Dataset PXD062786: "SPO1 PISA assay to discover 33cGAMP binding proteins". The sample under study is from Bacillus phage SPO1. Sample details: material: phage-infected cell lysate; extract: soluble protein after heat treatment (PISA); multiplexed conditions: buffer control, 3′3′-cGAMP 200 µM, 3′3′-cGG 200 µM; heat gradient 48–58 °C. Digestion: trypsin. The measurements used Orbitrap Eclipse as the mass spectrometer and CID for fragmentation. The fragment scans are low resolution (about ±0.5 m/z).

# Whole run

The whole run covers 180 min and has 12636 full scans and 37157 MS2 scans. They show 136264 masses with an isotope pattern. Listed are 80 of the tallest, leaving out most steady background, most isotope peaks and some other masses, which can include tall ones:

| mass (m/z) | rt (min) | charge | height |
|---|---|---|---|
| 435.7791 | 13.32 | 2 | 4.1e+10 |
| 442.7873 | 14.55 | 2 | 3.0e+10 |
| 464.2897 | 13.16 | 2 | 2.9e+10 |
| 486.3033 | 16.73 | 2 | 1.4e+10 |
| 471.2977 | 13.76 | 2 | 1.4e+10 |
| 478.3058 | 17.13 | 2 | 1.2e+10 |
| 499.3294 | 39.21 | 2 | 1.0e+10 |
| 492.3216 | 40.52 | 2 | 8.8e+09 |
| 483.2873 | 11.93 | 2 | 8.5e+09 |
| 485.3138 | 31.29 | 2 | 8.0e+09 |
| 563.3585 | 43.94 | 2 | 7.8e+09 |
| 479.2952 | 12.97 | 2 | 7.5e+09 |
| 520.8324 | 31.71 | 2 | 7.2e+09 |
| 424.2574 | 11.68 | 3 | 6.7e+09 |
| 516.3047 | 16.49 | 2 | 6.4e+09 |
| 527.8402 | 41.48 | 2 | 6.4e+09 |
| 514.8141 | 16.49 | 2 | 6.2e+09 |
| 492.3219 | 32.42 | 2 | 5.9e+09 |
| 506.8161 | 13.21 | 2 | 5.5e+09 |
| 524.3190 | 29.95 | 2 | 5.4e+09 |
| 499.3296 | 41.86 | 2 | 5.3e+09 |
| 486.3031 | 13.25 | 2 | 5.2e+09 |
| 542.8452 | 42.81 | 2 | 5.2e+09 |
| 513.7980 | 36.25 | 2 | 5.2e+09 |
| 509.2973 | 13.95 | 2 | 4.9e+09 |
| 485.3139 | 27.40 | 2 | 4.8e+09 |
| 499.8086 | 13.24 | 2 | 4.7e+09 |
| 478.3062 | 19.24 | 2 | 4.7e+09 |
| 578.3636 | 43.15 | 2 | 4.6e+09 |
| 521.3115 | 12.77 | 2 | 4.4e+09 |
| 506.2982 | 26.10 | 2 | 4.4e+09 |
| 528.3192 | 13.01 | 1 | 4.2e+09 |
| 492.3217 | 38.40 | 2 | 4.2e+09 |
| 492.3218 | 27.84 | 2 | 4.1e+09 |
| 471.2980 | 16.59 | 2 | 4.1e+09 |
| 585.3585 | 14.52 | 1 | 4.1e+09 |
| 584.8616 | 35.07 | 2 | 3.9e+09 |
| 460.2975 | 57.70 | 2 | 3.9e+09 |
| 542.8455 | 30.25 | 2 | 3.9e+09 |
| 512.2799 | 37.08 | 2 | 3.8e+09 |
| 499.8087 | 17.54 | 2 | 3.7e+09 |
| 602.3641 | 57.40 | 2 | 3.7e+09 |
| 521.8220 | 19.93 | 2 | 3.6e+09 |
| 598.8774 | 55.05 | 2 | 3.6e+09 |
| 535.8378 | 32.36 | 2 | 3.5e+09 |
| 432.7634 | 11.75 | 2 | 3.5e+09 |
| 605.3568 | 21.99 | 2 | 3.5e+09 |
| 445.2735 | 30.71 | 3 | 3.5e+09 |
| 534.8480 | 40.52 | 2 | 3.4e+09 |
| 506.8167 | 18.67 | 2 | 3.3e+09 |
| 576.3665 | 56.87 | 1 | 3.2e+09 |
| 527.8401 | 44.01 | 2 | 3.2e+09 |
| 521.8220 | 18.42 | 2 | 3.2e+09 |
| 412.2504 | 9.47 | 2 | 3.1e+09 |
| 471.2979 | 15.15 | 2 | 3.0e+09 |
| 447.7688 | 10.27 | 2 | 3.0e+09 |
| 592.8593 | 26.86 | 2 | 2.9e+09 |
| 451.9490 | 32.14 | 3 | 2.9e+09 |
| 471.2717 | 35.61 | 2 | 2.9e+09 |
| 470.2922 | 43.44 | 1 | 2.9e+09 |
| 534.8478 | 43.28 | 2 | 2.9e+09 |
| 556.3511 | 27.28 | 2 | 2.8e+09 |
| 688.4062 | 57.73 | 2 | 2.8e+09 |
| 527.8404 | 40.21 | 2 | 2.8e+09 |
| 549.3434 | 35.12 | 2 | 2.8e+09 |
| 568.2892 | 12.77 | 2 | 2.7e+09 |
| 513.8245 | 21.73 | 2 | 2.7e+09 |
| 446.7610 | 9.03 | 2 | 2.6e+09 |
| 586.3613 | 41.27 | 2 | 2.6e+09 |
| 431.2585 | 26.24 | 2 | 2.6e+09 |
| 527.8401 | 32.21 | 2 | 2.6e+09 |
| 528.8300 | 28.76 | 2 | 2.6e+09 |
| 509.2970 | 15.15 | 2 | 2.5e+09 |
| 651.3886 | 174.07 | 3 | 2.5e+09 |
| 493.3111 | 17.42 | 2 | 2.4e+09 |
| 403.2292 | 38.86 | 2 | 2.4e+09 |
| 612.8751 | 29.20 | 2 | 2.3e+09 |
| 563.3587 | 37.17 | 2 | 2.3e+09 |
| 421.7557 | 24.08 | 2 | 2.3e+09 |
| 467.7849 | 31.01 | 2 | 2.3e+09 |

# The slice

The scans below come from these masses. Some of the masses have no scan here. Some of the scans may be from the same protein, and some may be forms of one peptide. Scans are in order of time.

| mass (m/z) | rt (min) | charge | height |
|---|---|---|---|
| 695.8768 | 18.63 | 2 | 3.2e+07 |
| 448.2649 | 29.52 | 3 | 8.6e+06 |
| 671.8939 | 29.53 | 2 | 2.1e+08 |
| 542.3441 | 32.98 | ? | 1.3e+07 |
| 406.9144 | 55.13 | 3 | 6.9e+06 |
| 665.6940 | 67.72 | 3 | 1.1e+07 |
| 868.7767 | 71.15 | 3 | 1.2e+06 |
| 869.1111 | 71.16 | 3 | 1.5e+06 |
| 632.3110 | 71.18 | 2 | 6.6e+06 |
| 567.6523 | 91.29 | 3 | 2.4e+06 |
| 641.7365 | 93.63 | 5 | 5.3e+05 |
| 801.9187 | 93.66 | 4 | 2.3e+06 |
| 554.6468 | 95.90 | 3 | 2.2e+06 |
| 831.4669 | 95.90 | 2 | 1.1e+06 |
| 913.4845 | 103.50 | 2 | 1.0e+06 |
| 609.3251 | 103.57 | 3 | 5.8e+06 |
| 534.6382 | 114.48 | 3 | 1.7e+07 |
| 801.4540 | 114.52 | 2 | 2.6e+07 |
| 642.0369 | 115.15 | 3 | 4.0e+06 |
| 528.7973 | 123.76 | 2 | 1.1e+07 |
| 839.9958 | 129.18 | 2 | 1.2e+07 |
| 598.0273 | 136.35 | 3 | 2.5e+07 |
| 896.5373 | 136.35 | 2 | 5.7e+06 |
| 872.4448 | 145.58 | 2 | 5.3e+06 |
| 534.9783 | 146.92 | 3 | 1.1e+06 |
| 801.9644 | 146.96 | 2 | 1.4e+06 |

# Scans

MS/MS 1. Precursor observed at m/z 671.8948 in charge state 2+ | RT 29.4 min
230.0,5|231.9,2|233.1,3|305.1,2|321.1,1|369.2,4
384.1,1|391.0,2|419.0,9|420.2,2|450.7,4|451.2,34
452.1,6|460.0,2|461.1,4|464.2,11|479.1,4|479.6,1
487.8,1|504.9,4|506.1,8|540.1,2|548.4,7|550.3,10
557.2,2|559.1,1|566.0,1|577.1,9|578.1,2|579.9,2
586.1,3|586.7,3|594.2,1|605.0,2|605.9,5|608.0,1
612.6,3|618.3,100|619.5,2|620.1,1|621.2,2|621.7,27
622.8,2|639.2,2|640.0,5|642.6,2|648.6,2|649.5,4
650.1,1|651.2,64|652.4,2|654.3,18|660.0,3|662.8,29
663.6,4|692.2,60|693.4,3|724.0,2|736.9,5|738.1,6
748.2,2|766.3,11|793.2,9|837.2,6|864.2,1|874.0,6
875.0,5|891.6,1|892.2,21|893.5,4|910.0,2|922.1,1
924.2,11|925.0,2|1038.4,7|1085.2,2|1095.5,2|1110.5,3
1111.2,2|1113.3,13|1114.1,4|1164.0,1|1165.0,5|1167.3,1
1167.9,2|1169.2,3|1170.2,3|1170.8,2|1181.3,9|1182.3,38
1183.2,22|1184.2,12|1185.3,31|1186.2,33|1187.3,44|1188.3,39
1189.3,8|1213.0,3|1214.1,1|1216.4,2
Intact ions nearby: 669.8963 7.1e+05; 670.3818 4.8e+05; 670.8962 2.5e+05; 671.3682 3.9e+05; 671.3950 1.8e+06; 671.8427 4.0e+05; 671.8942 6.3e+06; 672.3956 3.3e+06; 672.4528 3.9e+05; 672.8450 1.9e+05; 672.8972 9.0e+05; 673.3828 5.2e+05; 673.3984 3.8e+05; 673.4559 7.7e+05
Plausible peptides:
1. (tmtpro)-NSADTVK(tmtpro) (99%)
Labelled peaks: 451.2 is y1, 550.3 is y2, 651.2 is y3, 766.3 is y4, 837.2 is y5, 924.2 is y6, 419.0 is b1, 506.1 is b2, 577.1 is b3, 692.2 is b4, 793.2 is b5, 892.2 is b6, 748.2 is y4-H2O, 391.0 is a1, 662.8 is precursor-H2O(2+), 420.2 is b1 isotope, 452.1 is y1 isotope, 578.1 is b3 isotope

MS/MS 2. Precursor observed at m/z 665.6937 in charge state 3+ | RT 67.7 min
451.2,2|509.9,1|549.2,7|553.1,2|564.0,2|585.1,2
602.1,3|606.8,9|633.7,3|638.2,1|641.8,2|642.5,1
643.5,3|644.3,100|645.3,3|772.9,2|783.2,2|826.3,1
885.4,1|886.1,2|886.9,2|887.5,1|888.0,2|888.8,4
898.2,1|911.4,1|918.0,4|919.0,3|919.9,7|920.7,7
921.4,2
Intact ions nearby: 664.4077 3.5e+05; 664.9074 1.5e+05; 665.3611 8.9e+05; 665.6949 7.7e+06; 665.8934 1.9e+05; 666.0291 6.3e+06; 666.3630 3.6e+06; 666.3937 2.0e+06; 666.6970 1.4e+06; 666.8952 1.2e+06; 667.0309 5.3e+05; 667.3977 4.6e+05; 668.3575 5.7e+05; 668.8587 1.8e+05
Plausible peptides:
1. (tmtpro)-M(ox)TTEDRDYVIK(tmtpro) (90%)
Labelled peaks: 451.2 is y1, 549.2 is y6(2+), 606.8 is y7(2+), 783.2 is b4

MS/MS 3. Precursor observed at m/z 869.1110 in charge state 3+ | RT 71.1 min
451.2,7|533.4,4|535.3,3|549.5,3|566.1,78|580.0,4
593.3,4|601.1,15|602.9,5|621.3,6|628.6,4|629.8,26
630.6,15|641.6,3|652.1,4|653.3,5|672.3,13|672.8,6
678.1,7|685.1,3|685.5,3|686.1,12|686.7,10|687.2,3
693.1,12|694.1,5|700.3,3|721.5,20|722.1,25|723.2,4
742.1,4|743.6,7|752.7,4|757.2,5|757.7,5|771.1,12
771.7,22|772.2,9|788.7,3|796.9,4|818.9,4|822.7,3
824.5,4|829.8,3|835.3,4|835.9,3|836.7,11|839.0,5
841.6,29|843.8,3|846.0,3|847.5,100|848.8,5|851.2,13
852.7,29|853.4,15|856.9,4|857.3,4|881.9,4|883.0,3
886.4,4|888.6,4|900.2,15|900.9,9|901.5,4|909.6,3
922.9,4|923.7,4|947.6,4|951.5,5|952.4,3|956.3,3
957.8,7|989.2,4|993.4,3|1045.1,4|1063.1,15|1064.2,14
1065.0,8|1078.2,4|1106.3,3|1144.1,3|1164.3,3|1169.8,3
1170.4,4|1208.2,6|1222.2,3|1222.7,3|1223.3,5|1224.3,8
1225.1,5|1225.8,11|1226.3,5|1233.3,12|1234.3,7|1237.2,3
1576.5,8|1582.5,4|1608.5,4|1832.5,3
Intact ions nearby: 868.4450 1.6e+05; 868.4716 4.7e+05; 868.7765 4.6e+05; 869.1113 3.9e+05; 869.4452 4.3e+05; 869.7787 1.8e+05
Plausible peptides:
1. (tmtpro)-TTADEGNAHGIAVYGTGSM(ox)K(tmtpro) picked at isotope +1 (99%)
Labelled peaks: 685.1 is y3, 742.1 is y4, 900.2 is y6, 1063.1 is y7, 1233.3 is y9, 956.3 is y16(2+), 693.1 is b4, 601.1 is b9(2+), 629.8 is b10(2+), 686.1 is b11(2+), 722.1 is b12(2+), 771.7 is b13(2+), 852.7 is b14(2+), 851.2 is a6, 694.1 is b4 isotope, 1234.3 is y9 isotope

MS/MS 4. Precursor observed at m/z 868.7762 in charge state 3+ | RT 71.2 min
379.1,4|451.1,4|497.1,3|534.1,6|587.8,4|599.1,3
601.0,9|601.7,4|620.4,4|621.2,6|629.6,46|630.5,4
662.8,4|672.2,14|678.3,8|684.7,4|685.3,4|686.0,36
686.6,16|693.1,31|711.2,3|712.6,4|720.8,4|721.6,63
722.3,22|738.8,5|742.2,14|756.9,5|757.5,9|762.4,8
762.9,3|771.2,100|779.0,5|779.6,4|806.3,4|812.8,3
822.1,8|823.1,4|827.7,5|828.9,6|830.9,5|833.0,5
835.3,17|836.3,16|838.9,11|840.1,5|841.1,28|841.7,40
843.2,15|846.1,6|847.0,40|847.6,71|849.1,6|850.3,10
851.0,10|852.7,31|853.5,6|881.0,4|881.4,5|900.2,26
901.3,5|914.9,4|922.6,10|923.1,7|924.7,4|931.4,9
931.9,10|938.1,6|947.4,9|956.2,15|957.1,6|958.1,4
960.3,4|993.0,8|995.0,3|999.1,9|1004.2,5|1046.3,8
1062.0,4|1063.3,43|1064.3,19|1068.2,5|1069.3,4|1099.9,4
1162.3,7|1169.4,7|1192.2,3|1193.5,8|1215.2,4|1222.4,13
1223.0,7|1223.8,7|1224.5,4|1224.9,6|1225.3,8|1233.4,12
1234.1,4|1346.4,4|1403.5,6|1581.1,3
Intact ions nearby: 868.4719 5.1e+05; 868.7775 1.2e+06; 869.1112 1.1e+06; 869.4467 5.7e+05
Plausible peptides:
1. (tmtpro)-TTADEGNAHGIAVYGTGSM(ox)K(tmtpro) (99%)
Labelled peaks: 451.1 is y1, 685.3 is y3, 742.2 is y4, 843.2 is y5, 900.2 is y6, 1063.3 is y7, 1162.3 is y8, 1233.4 is y9, 1403.5 is y11, 806.3 is y13(2+), 956.2 is y16(2+), 1099.9 is y19(2+), 693.1 is b4, 601.0 is b9(2+), 629.6 is b10(2+), 686.0 is b11(2+), 721.6 is b12(2+), 852.7 is b14(2+), 931.9 is b16(2+), 960.3 is b17(2+), 947.4 is y16-H2O(2+), 762.4 is b13-H2O(2+) or y12-NH3(2+), 771.2 is b13(2+) or y12(2+), 901.3 is y6 isotope

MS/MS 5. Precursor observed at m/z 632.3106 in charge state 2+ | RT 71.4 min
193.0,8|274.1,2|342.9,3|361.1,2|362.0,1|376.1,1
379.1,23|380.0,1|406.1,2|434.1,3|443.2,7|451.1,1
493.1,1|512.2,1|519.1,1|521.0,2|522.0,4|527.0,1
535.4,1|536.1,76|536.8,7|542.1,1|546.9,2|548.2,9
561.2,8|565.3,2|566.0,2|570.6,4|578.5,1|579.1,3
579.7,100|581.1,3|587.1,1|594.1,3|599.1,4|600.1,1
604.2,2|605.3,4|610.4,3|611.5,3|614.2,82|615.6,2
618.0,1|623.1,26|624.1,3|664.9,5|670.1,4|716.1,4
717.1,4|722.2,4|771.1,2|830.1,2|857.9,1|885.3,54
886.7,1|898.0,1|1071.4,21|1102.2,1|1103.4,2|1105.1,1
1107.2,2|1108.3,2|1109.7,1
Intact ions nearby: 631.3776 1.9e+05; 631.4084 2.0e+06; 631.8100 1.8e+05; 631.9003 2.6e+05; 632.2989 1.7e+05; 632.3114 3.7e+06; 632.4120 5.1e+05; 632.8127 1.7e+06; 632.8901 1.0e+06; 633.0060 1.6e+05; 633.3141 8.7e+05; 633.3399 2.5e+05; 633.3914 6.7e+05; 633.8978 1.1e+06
Plausible peptides:
1. (tmtpro)-TSTAGYWSS (99%)
Labelled peaks: 193.0 is y2, 379.1 is y3, 599.1 is y5, 670.1 is y6, 594.1 is b3, 722.2 is b5, 885.3 is b6, 1071.4 is b7, 581.1 is y5-H2O, 623.1 is precursor-H2O(2+), 380.0 is y3 isotope, 600.1 is y5 isotope

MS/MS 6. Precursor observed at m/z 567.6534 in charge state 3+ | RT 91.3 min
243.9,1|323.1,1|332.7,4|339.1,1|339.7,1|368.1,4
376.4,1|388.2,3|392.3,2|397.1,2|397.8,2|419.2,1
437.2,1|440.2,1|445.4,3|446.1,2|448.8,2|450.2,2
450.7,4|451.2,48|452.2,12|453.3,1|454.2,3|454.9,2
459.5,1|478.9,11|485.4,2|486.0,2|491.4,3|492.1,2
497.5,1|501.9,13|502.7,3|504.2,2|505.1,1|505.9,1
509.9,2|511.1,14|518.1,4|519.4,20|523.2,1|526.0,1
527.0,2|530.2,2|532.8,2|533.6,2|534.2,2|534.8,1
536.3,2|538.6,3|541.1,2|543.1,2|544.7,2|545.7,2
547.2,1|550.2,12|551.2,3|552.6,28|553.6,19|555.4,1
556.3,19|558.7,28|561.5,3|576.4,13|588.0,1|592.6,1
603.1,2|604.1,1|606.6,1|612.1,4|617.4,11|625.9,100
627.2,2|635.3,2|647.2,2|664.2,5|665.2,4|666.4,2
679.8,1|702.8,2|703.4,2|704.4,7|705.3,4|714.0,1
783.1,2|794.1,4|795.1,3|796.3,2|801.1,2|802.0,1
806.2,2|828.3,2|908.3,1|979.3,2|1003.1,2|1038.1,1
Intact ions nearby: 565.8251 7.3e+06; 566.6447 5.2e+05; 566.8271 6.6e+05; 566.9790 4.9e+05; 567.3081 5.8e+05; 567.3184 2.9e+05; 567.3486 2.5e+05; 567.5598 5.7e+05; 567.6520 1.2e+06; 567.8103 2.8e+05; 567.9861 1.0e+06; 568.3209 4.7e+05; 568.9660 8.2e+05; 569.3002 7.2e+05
Plausible peptides:
1. (tmtpro)-NVFENENVK(tmtpro) (99%)
Labelled peaks: 451.2 is y1, 550.2 is y2, 664.2 is y3, 332.7 is y3(2+), 397.1 is y4(2+), 454.2 is y5(2+), 518.1 is b2, 519.4 is b6(2+), 576.4 is b7(2+), 625.9 is b8(2+), 452.2 is y1 isotope, 551.2 is y2 isotope

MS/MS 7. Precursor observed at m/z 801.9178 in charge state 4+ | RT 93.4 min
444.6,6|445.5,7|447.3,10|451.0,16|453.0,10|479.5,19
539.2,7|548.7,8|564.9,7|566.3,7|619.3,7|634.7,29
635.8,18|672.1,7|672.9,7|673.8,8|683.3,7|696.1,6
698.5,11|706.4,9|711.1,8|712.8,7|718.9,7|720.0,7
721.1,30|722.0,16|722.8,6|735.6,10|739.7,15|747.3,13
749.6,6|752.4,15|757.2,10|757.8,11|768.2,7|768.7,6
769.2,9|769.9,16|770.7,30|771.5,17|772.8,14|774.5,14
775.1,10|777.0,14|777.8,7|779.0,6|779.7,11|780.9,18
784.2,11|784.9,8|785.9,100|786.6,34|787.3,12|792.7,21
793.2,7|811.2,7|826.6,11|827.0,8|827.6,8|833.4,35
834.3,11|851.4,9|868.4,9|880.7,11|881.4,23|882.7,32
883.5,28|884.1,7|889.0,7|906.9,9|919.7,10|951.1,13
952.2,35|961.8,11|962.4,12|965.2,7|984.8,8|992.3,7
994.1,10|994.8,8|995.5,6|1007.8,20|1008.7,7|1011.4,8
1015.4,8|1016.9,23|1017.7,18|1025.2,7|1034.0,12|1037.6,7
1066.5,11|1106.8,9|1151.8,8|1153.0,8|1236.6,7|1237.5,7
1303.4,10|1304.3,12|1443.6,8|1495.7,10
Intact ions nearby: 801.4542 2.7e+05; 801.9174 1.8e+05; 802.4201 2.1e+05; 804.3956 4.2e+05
Plausible peptides:
1. (tmtpro)-AADNQTAVDIHVLQGERPM(ox)SADNK(tmtpro) (99%)
Labelled peaks: 712.8 is y10(2+), 777.0 is y11(2+), 833.4 is y12(2+), 447.3 is b2, 721.1 is b11(2+), 770.7 is b12(2+), 827.0 is b13(2+), 919.7 is b15(2+), 787.3 is b5-NH3

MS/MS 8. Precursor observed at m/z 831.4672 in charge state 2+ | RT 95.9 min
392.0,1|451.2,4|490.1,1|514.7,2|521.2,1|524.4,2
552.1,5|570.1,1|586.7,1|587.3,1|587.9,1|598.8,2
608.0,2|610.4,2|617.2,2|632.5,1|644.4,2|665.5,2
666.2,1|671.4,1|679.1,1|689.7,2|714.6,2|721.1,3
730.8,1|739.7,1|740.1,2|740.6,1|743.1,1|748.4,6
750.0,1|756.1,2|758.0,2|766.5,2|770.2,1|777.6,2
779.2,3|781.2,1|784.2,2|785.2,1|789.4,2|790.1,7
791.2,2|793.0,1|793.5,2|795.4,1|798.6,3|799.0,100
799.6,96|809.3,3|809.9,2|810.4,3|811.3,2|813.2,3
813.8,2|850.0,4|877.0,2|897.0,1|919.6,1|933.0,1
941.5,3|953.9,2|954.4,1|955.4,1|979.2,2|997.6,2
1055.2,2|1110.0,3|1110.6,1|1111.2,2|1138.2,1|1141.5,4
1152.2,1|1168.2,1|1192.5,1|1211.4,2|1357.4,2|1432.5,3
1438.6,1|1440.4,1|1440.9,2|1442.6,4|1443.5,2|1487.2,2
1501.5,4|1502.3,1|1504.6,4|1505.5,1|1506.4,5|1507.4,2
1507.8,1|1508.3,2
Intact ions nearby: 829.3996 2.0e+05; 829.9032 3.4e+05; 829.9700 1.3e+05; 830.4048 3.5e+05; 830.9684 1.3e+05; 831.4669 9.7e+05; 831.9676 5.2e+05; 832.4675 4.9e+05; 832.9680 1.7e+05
Plausible peptides:
1. (tmtpro)-SESIEM(ox)LTK(tmtpro) (85%)
Labelled peaks: 451.2 is y1, 552.1 is y2, 941.5 is y5, 1141.5 is y7, 721.1 is b4, 850.0 is b5, 1211.4 is b8

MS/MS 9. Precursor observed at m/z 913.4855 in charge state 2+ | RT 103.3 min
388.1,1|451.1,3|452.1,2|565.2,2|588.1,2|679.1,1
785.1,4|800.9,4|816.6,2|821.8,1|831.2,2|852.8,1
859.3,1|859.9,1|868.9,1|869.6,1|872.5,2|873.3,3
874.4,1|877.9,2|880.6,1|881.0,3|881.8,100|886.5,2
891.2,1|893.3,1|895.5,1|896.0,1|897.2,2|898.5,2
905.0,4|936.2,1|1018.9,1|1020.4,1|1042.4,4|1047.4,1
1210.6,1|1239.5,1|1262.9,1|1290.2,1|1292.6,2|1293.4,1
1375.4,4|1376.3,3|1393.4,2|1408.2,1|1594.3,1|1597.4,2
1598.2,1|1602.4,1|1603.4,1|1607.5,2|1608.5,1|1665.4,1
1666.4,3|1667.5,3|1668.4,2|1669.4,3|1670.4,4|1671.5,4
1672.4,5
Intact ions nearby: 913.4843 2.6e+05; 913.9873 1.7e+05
Plausible peptides:
1. (tmtpro)-M(ox)FQYEELNK(tmtpro) (90%)
Labelled peaks: 451.1 is y1, 1375.4 is b8, 873.3 is b4-NH3, 874.4 is b4-NH3 isotope, 1376.3 is b8 isotope

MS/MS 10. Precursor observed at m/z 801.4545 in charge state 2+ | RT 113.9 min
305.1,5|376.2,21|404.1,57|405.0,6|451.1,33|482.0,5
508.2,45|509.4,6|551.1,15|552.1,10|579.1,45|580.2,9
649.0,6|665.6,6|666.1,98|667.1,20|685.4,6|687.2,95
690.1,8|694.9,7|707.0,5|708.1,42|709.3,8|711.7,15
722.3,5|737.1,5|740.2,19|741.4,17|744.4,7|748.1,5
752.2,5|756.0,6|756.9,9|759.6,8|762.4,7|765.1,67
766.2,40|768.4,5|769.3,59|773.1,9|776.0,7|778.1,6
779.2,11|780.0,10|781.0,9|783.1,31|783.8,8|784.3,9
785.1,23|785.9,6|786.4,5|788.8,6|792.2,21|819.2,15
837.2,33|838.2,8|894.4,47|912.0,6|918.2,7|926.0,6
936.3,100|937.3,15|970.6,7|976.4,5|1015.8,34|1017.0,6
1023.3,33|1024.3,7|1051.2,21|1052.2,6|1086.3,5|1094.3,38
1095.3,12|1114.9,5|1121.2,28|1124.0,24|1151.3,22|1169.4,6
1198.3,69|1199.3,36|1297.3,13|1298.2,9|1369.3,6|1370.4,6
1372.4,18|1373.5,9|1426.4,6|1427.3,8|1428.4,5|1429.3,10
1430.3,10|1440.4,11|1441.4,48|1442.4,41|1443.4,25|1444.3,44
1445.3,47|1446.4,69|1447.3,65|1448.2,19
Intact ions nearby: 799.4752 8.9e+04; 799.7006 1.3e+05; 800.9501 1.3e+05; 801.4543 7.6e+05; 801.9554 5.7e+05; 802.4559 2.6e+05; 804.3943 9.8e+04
Plausible peptides:
1. (tmtpro)-VFDVEEAGK(tmtpro) (99%)
Labelled peaks: 451.1 is y1, 508.2 is y2, 579.1 is y3, 708.1 is y4, 837.2 is y5, 936.3 is y6, 1051.2 is y7, 1198.3 is y8, 404.1 is b1, 551.1 is b2, 666.1 is b3, 765.1 is b4, 894.4 is b5, 1023.3 is b6, 1094.3 is b7, 1151.3 is b8, 690.1 is y4-H2O, 819.2 is y5-H2O, 792.2 is precursor-H2O(2+), 405.0 is b1 isotope, 509.4 is y2 isotope, 580.2 is y3 isotope, 667.1 is b3 isotope, 709.3 is y4 isotope, 766.2 is b4 isotope, 838.2 is y5 isotope, 937.3 is y6 isotope, 1024.3 is b6 isotope, 1052.2 is y7 isotope, 1095.3 is b7 isotope, 1199.3 is y8 isotope

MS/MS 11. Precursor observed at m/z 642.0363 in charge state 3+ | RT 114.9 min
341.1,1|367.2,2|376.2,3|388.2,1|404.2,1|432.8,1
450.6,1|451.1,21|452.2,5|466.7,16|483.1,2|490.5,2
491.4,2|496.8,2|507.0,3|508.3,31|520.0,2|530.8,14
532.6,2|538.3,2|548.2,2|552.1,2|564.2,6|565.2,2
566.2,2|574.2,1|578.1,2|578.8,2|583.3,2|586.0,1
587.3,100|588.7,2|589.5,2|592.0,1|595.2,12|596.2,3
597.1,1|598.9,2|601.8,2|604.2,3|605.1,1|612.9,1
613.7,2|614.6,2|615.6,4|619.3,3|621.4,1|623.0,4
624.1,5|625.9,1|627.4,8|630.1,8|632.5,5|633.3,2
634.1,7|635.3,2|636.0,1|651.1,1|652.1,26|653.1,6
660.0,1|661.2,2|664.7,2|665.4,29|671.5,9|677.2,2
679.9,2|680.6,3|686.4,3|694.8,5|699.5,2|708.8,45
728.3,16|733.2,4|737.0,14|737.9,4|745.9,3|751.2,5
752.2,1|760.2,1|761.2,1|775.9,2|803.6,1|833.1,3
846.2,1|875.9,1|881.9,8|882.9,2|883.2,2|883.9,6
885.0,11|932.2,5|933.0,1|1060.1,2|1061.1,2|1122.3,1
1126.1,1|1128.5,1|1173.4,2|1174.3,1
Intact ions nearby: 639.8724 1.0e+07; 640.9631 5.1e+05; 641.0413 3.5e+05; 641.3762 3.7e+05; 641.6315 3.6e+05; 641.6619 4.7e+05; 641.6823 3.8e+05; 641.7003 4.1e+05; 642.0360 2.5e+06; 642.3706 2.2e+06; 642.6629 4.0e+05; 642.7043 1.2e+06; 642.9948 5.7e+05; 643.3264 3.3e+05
Plausible peptides:
1. (tmtpro)-EDSLDPVIGRSK(tmtpro) (90%)
Labelled peaks: 451.1 is y1, 376.2 is y4(2+), 745.9 is y11(2+), 1173.4 is b8, 587.3 is b8(2+), 728.3 is b11-H2O(2+), 530.8 is y7(2+) or b7(2+), 737.0 is y11-H2O(2+) or b11(2+), 452.2 is y1 isotope, 1174.3 is b8 isotope

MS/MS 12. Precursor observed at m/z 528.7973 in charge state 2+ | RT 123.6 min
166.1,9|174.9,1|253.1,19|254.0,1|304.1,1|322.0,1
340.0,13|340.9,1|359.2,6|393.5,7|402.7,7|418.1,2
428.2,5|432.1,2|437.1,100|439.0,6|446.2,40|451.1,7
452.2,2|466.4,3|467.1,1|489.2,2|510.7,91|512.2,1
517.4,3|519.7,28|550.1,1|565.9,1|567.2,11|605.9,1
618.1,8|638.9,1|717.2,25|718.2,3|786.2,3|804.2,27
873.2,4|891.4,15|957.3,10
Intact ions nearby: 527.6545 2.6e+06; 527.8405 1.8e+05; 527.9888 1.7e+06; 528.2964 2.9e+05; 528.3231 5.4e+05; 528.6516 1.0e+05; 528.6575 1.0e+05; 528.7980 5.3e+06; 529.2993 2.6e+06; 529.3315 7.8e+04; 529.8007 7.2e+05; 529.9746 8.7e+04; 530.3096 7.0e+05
Plausible peptides:
1. (tmtpro)-IAEVSSF (99%)
Labelled peaks: 166.1 is y1, 253.1 is y2, 340.0 is y3, 439.0 is y4, 489.2 is b2, 618.1 is b3, 717.2 is b4, 804.2 is b5, 891.4 is b6, 786.2 is b5-H2O, 873.2 is b6-H2O, 519.7 is precursor-H2O(2+), 718.2 is b4 isotope

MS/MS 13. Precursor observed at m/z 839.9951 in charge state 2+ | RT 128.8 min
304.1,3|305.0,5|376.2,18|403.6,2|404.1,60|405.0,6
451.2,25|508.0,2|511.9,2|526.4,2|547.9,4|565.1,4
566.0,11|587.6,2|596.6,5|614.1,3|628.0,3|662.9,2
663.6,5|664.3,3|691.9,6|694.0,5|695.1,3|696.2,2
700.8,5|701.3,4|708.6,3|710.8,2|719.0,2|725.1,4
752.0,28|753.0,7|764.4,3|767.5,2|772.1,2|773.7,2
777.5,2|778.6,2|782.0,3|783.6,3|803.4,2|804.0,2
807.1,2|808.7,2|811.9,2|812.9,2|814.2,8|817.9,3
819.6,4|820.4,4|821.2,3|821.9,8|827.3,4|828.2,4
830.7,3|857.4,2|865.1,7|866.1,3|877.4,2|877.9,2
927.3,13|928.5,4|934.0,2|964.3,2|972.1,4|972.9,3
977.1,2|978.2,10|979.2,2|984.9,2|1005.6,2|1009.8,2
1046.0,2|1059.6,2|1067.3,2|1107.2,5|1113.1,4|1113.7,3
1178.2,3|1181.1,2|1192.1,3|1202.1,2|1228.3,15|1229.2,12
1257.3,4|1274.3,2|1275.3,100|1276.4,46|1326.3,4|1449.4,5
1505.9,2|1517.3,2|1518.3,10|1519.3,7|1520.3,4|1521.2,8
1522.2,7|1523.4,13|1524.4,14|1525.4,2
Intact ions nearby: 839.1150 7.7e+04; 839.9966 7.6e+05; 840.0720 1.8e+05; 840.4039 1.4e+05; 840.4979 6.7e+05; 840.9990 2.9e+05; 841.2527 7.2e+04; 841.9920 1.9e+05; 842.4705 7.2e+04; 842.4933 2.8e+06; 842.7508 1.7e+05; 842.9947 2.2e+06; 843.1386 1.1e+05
Plausible peptides:
1. (tmtpro)-VPAELIGEDK(tmtpro) (99%)
Labelled peaks: 451.2 is y1, 566.0 is y2, 695.1 is y3, 752.0 is y4, 865.1 is y5, 978.2 is y6, 1107.2 is y7, 1275.3 is y9, 404.1 is b1, 814.2 is b5, 927.3 is b6, 1228.3 is b9, 1257.3 is y9-H2O, 376.2 is a1, 830.7 is precursor-H2O(2+), 405.0 is b1 isotope, 696.2 is y3 isotope, 753.0 is y4 isotope, 866.1 is y5 isotope, 928.5 is b6 isotope, 979.2 is y6 isotope, 1229.2 is b9 isotope, 1276.4 is y9 isotope

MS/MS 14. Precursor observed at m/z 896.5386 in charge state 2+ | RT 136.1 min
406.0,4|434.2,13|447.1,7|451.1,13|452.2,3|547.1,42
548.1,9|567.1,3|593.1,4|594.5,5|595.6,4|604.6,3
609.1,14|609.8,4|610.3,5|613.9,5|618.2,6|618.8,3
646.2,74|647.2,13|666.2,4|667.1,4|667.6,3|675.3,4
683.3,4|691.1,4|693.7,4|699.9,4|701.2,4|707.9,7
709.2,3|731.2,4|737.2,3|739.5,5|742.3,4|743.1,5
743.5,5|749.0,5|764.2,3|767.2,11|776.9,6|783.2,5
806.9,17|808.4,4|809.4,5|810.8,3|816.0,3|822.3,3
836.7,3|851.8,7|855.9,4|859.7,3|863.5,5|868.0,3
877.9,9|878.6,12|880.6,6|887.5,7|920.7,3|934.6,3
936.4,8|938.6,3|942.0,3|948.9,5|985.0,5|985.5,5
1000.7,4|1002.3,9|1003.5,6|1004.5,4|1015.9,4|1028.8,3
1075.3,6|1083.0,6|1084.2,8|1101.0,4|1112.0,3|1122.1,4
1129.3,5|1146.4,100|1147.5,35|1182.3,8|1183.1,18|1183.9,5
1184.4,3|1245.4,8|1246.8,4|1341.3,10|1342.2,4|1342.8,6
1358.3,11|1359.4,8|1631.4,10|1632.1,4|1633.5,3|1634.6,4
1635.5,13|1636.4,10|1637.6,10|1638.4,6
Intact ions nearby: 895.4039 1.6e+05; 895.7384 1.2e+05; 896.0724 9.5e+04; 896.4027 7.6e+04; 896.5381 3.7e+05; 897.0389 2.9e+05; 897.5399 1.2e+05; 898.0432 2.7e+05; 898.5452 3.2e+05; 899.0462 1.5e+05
Plausible peptides:
1. (tmtpro)-ELVPIEVQEK(tmtpro) (98%)
Labelled peaks: 451.1 is y1, 936.4 is y5, 1146.4 is y7, 1245.4 is y8, 1358.3 is y9, 547.1 is b2, 646.2 is b3, 743.1 is b4, 985.5 is b6, 1084.2 is b7, 1341.3 is b9, 406.0 is a1, 618.2 is a3, 434.2 is b1 or y1-NH3, 452.2 is y1 isotope, 548.1 is b2 isotope, 647.2 is b3 isotope, 1147.5 is y7 isotope, 1342.2 is b9 isotope, 1359.4 is y9 isotope

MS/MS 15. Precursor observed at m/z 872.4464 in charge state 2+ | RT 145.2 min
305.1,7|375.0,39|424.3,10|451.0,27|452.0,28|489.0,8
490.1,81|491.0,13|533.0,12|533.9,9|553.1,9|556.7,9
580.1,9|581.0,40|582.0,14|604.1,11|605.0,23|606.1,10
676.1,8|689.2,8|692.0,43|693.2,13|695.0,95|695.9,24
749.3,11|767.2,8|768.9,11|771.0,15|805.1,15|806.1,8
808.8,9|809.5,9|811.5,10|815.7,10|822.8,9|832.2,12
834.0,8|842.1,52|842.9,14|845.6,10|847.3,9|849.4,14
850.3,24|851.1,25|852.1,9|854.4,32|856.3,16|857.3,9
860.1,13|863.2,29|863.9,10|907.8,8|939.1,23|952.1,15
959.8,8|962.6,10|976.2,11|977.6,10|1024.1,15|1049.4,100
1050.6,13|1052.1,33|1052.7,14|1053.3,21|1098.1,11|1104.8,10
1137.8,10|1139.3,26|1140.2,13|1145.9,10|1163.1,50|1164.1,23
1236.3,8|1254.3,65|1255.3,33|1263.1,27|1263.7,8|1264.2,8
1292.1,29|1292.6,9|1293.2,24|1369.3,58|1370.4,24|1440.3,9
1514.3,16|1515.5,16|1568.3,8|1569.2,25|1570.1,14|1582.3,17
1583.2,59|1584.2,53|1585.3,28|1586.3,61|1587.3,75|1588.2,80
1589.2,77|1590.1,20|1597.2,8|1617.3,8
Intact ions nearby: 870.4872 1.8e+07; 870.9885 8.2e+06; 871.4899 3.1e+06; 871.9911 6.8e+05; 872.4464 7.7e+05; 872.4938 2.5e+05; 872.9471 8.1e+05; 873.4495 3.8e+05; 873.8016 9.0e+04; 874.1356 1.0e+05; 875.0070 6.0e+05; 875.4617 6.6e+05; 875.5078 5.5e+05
Plausible peptides:
1. (tmtpro)-FENPFISDDVTR (99%)
Labelled peaks: 375.0 is y3, 490.1 is y4, 605.0 is y5, 692.0 is y6, 805.1 is y7, 952.1 is y8, 1049.4 is y9, 1163.1 is y10, 452.0 is b1, 581.0 is b2, 695.0 is b3, 939.1 is b5, 1052.1 is b6, 1139.3 is b7, 1254.3 is b8, 1369.3 is b9, 1236.3 is b8-H2O, 553.1 is a2, 863.2 is precursor-H2O(2+), 491.0 is y4 isotope, 582.0 is b2 isotope, 606.1 is y5 isotope, 693.2 is y6 isotope, 695.9 is b3 isotope, 806.1 is y7 isotope, 1140.2 is b7 isotope, 1164.1 is y10 isotope, 1255.3 is b8 isotope, 1370.4 is b9 isotope

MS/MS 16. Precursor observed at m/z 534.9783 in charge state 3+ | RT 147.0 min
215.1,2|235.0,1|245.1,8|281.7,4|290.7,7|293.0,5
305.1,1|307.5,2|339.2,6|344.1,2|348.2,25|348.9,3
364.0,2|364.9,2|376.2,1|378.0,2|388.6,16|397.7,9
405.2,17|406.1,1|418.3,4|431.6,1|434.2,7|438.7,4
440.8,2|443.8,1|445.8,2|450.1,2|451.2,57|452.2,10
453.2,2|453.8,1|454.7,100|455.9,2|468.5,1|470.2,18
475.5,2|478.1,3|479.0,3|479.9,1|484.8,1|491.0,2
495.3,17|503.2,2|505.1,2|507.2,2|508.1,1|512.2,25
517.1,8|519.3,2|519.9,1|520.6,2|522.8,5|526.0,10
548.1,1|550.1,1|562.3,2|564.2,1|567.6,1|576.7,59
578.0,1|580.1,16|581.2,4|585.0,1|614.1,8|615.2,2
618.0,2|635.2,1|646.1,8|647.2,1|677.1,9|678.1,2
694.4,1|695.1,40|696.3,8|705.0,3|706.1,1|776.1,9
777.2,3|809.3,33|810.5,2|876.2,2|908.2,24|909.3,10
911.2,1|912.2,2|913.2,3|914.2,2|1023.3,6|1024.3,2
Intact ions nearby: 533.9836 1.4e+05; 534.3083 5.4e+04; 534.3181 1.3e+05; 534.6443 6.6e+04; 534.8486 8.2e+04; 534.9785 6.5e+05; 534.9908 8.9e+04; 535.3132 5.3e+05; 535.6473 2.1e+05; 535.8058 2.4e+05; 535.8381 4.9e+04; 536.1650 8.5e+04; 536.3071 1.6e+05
Plausible peptides:
1. (tmtpro)-LLDYVDEK(tmtpro) (99%)
Labelled peaks: 451.2 is y1, 580.1 is y2, 695.1 is y3, 348.2 is y3(2+), 397.7 is y4(2+), 646.1 is b3, 809.3 is b4, 405.2 is b4(2+), 454.7 is b5(2+), 1023.3 is b6, 512.2 is b6(2+), 576.7 is b7(2+), 677.1 is y3-H2O, 388.6 is y4-H2O(2+), 470.2 is y5-H2O(2+), 452.2 is y1 isotope, 581.2 is y2 isotope, 647.2 is b3 isotope, 678.1 is y3-H2O isotope, 696.3 is y3 isotope, 1024.3 is b6 isotope

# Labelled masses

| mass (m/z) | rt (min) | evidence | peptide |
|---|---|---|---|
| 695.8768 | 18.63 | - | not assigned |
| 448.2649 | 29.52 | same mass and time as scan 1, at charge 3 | (tmtpro)-NSADTVK(tmtpro) |
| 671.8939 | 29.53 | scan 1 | (tmtpro)-NSADTVK(tmtpro) |
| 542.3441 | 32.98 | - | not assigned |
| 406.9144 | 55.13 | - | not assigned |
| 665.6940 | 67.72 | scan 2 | (tmtpro)-M(ox)TTEDRDYVIK(tmtpro) |
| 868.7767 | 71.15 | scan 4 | (tmtpro)-TTADEGNAHGIAVYGTGSM(ox)K(tmtpro) |
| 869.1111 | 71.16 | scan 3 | (tmtpro)-TTADEGNAHGIAVYGTGSM(ox)K(tmtpro) picked at isotope +1 |
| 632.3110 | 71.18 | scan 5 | (tmtpro)-TSTAGYWSS |
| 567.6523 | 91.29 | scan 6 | (tmtpro)-NVFENENVK(tmtpro) |
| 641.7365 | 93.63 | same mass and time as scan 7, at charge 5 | (tmtpro)-AADNQTAVDIHVLQGERPM(ox)SADNK(tmtpro) |
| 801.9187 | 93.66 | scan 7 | (tmtpro)-AADNQTAVDIHVLQGERPM(ox)SADNK(tmtpro) |
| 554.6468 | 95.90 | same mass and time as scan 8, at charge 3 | (tmtpro)-SESIEM(ox)LTK(tmtpro) |
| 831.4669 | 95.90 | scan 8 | (tmtpro)-SESIEM(ox)LTK(tmtpro) |
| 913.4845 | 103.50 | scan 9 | (tmtpro)-M(ox)FQYEELNK(tmtpro) |
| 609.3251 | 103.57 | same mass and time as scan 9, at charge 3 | (tmtpro)-M(ox)FQYEELNK(tmtpro) |
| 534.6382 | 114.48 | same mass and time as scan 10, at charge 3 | (tmtpro)-VFDVEEAGK(tmtpro) |
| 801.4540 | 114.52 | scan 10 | (tmtpro)-VFDVEEAGK(tmtpro) |
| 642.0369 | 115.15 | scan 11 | (tmtpro)-EDSLDPVIGRSK(tmtpro) |
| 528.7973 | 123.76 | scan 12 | (tmtpro)-IAEVSSF |
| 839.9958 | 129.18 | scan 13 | (tmtpro)-VPAELIGEDK(tmtpro) |
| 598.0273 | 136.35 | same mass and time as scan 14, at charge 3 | (tmtpro)-ELVPIEVQEK(tmtpro) |
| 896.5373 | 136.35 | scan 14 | (tmtpro)-ELVPIEVQEK(tmtpro) |
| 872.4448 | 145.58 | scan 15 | (tmtpro)-FENPFISDDVTR |
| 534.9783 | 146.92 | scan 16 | (tmtpro)-LLDYVDEK(tmtpro) |
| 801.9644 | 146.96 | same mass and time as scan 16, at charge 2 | (tmtpro)-LLDYVDEK(tmtpro) |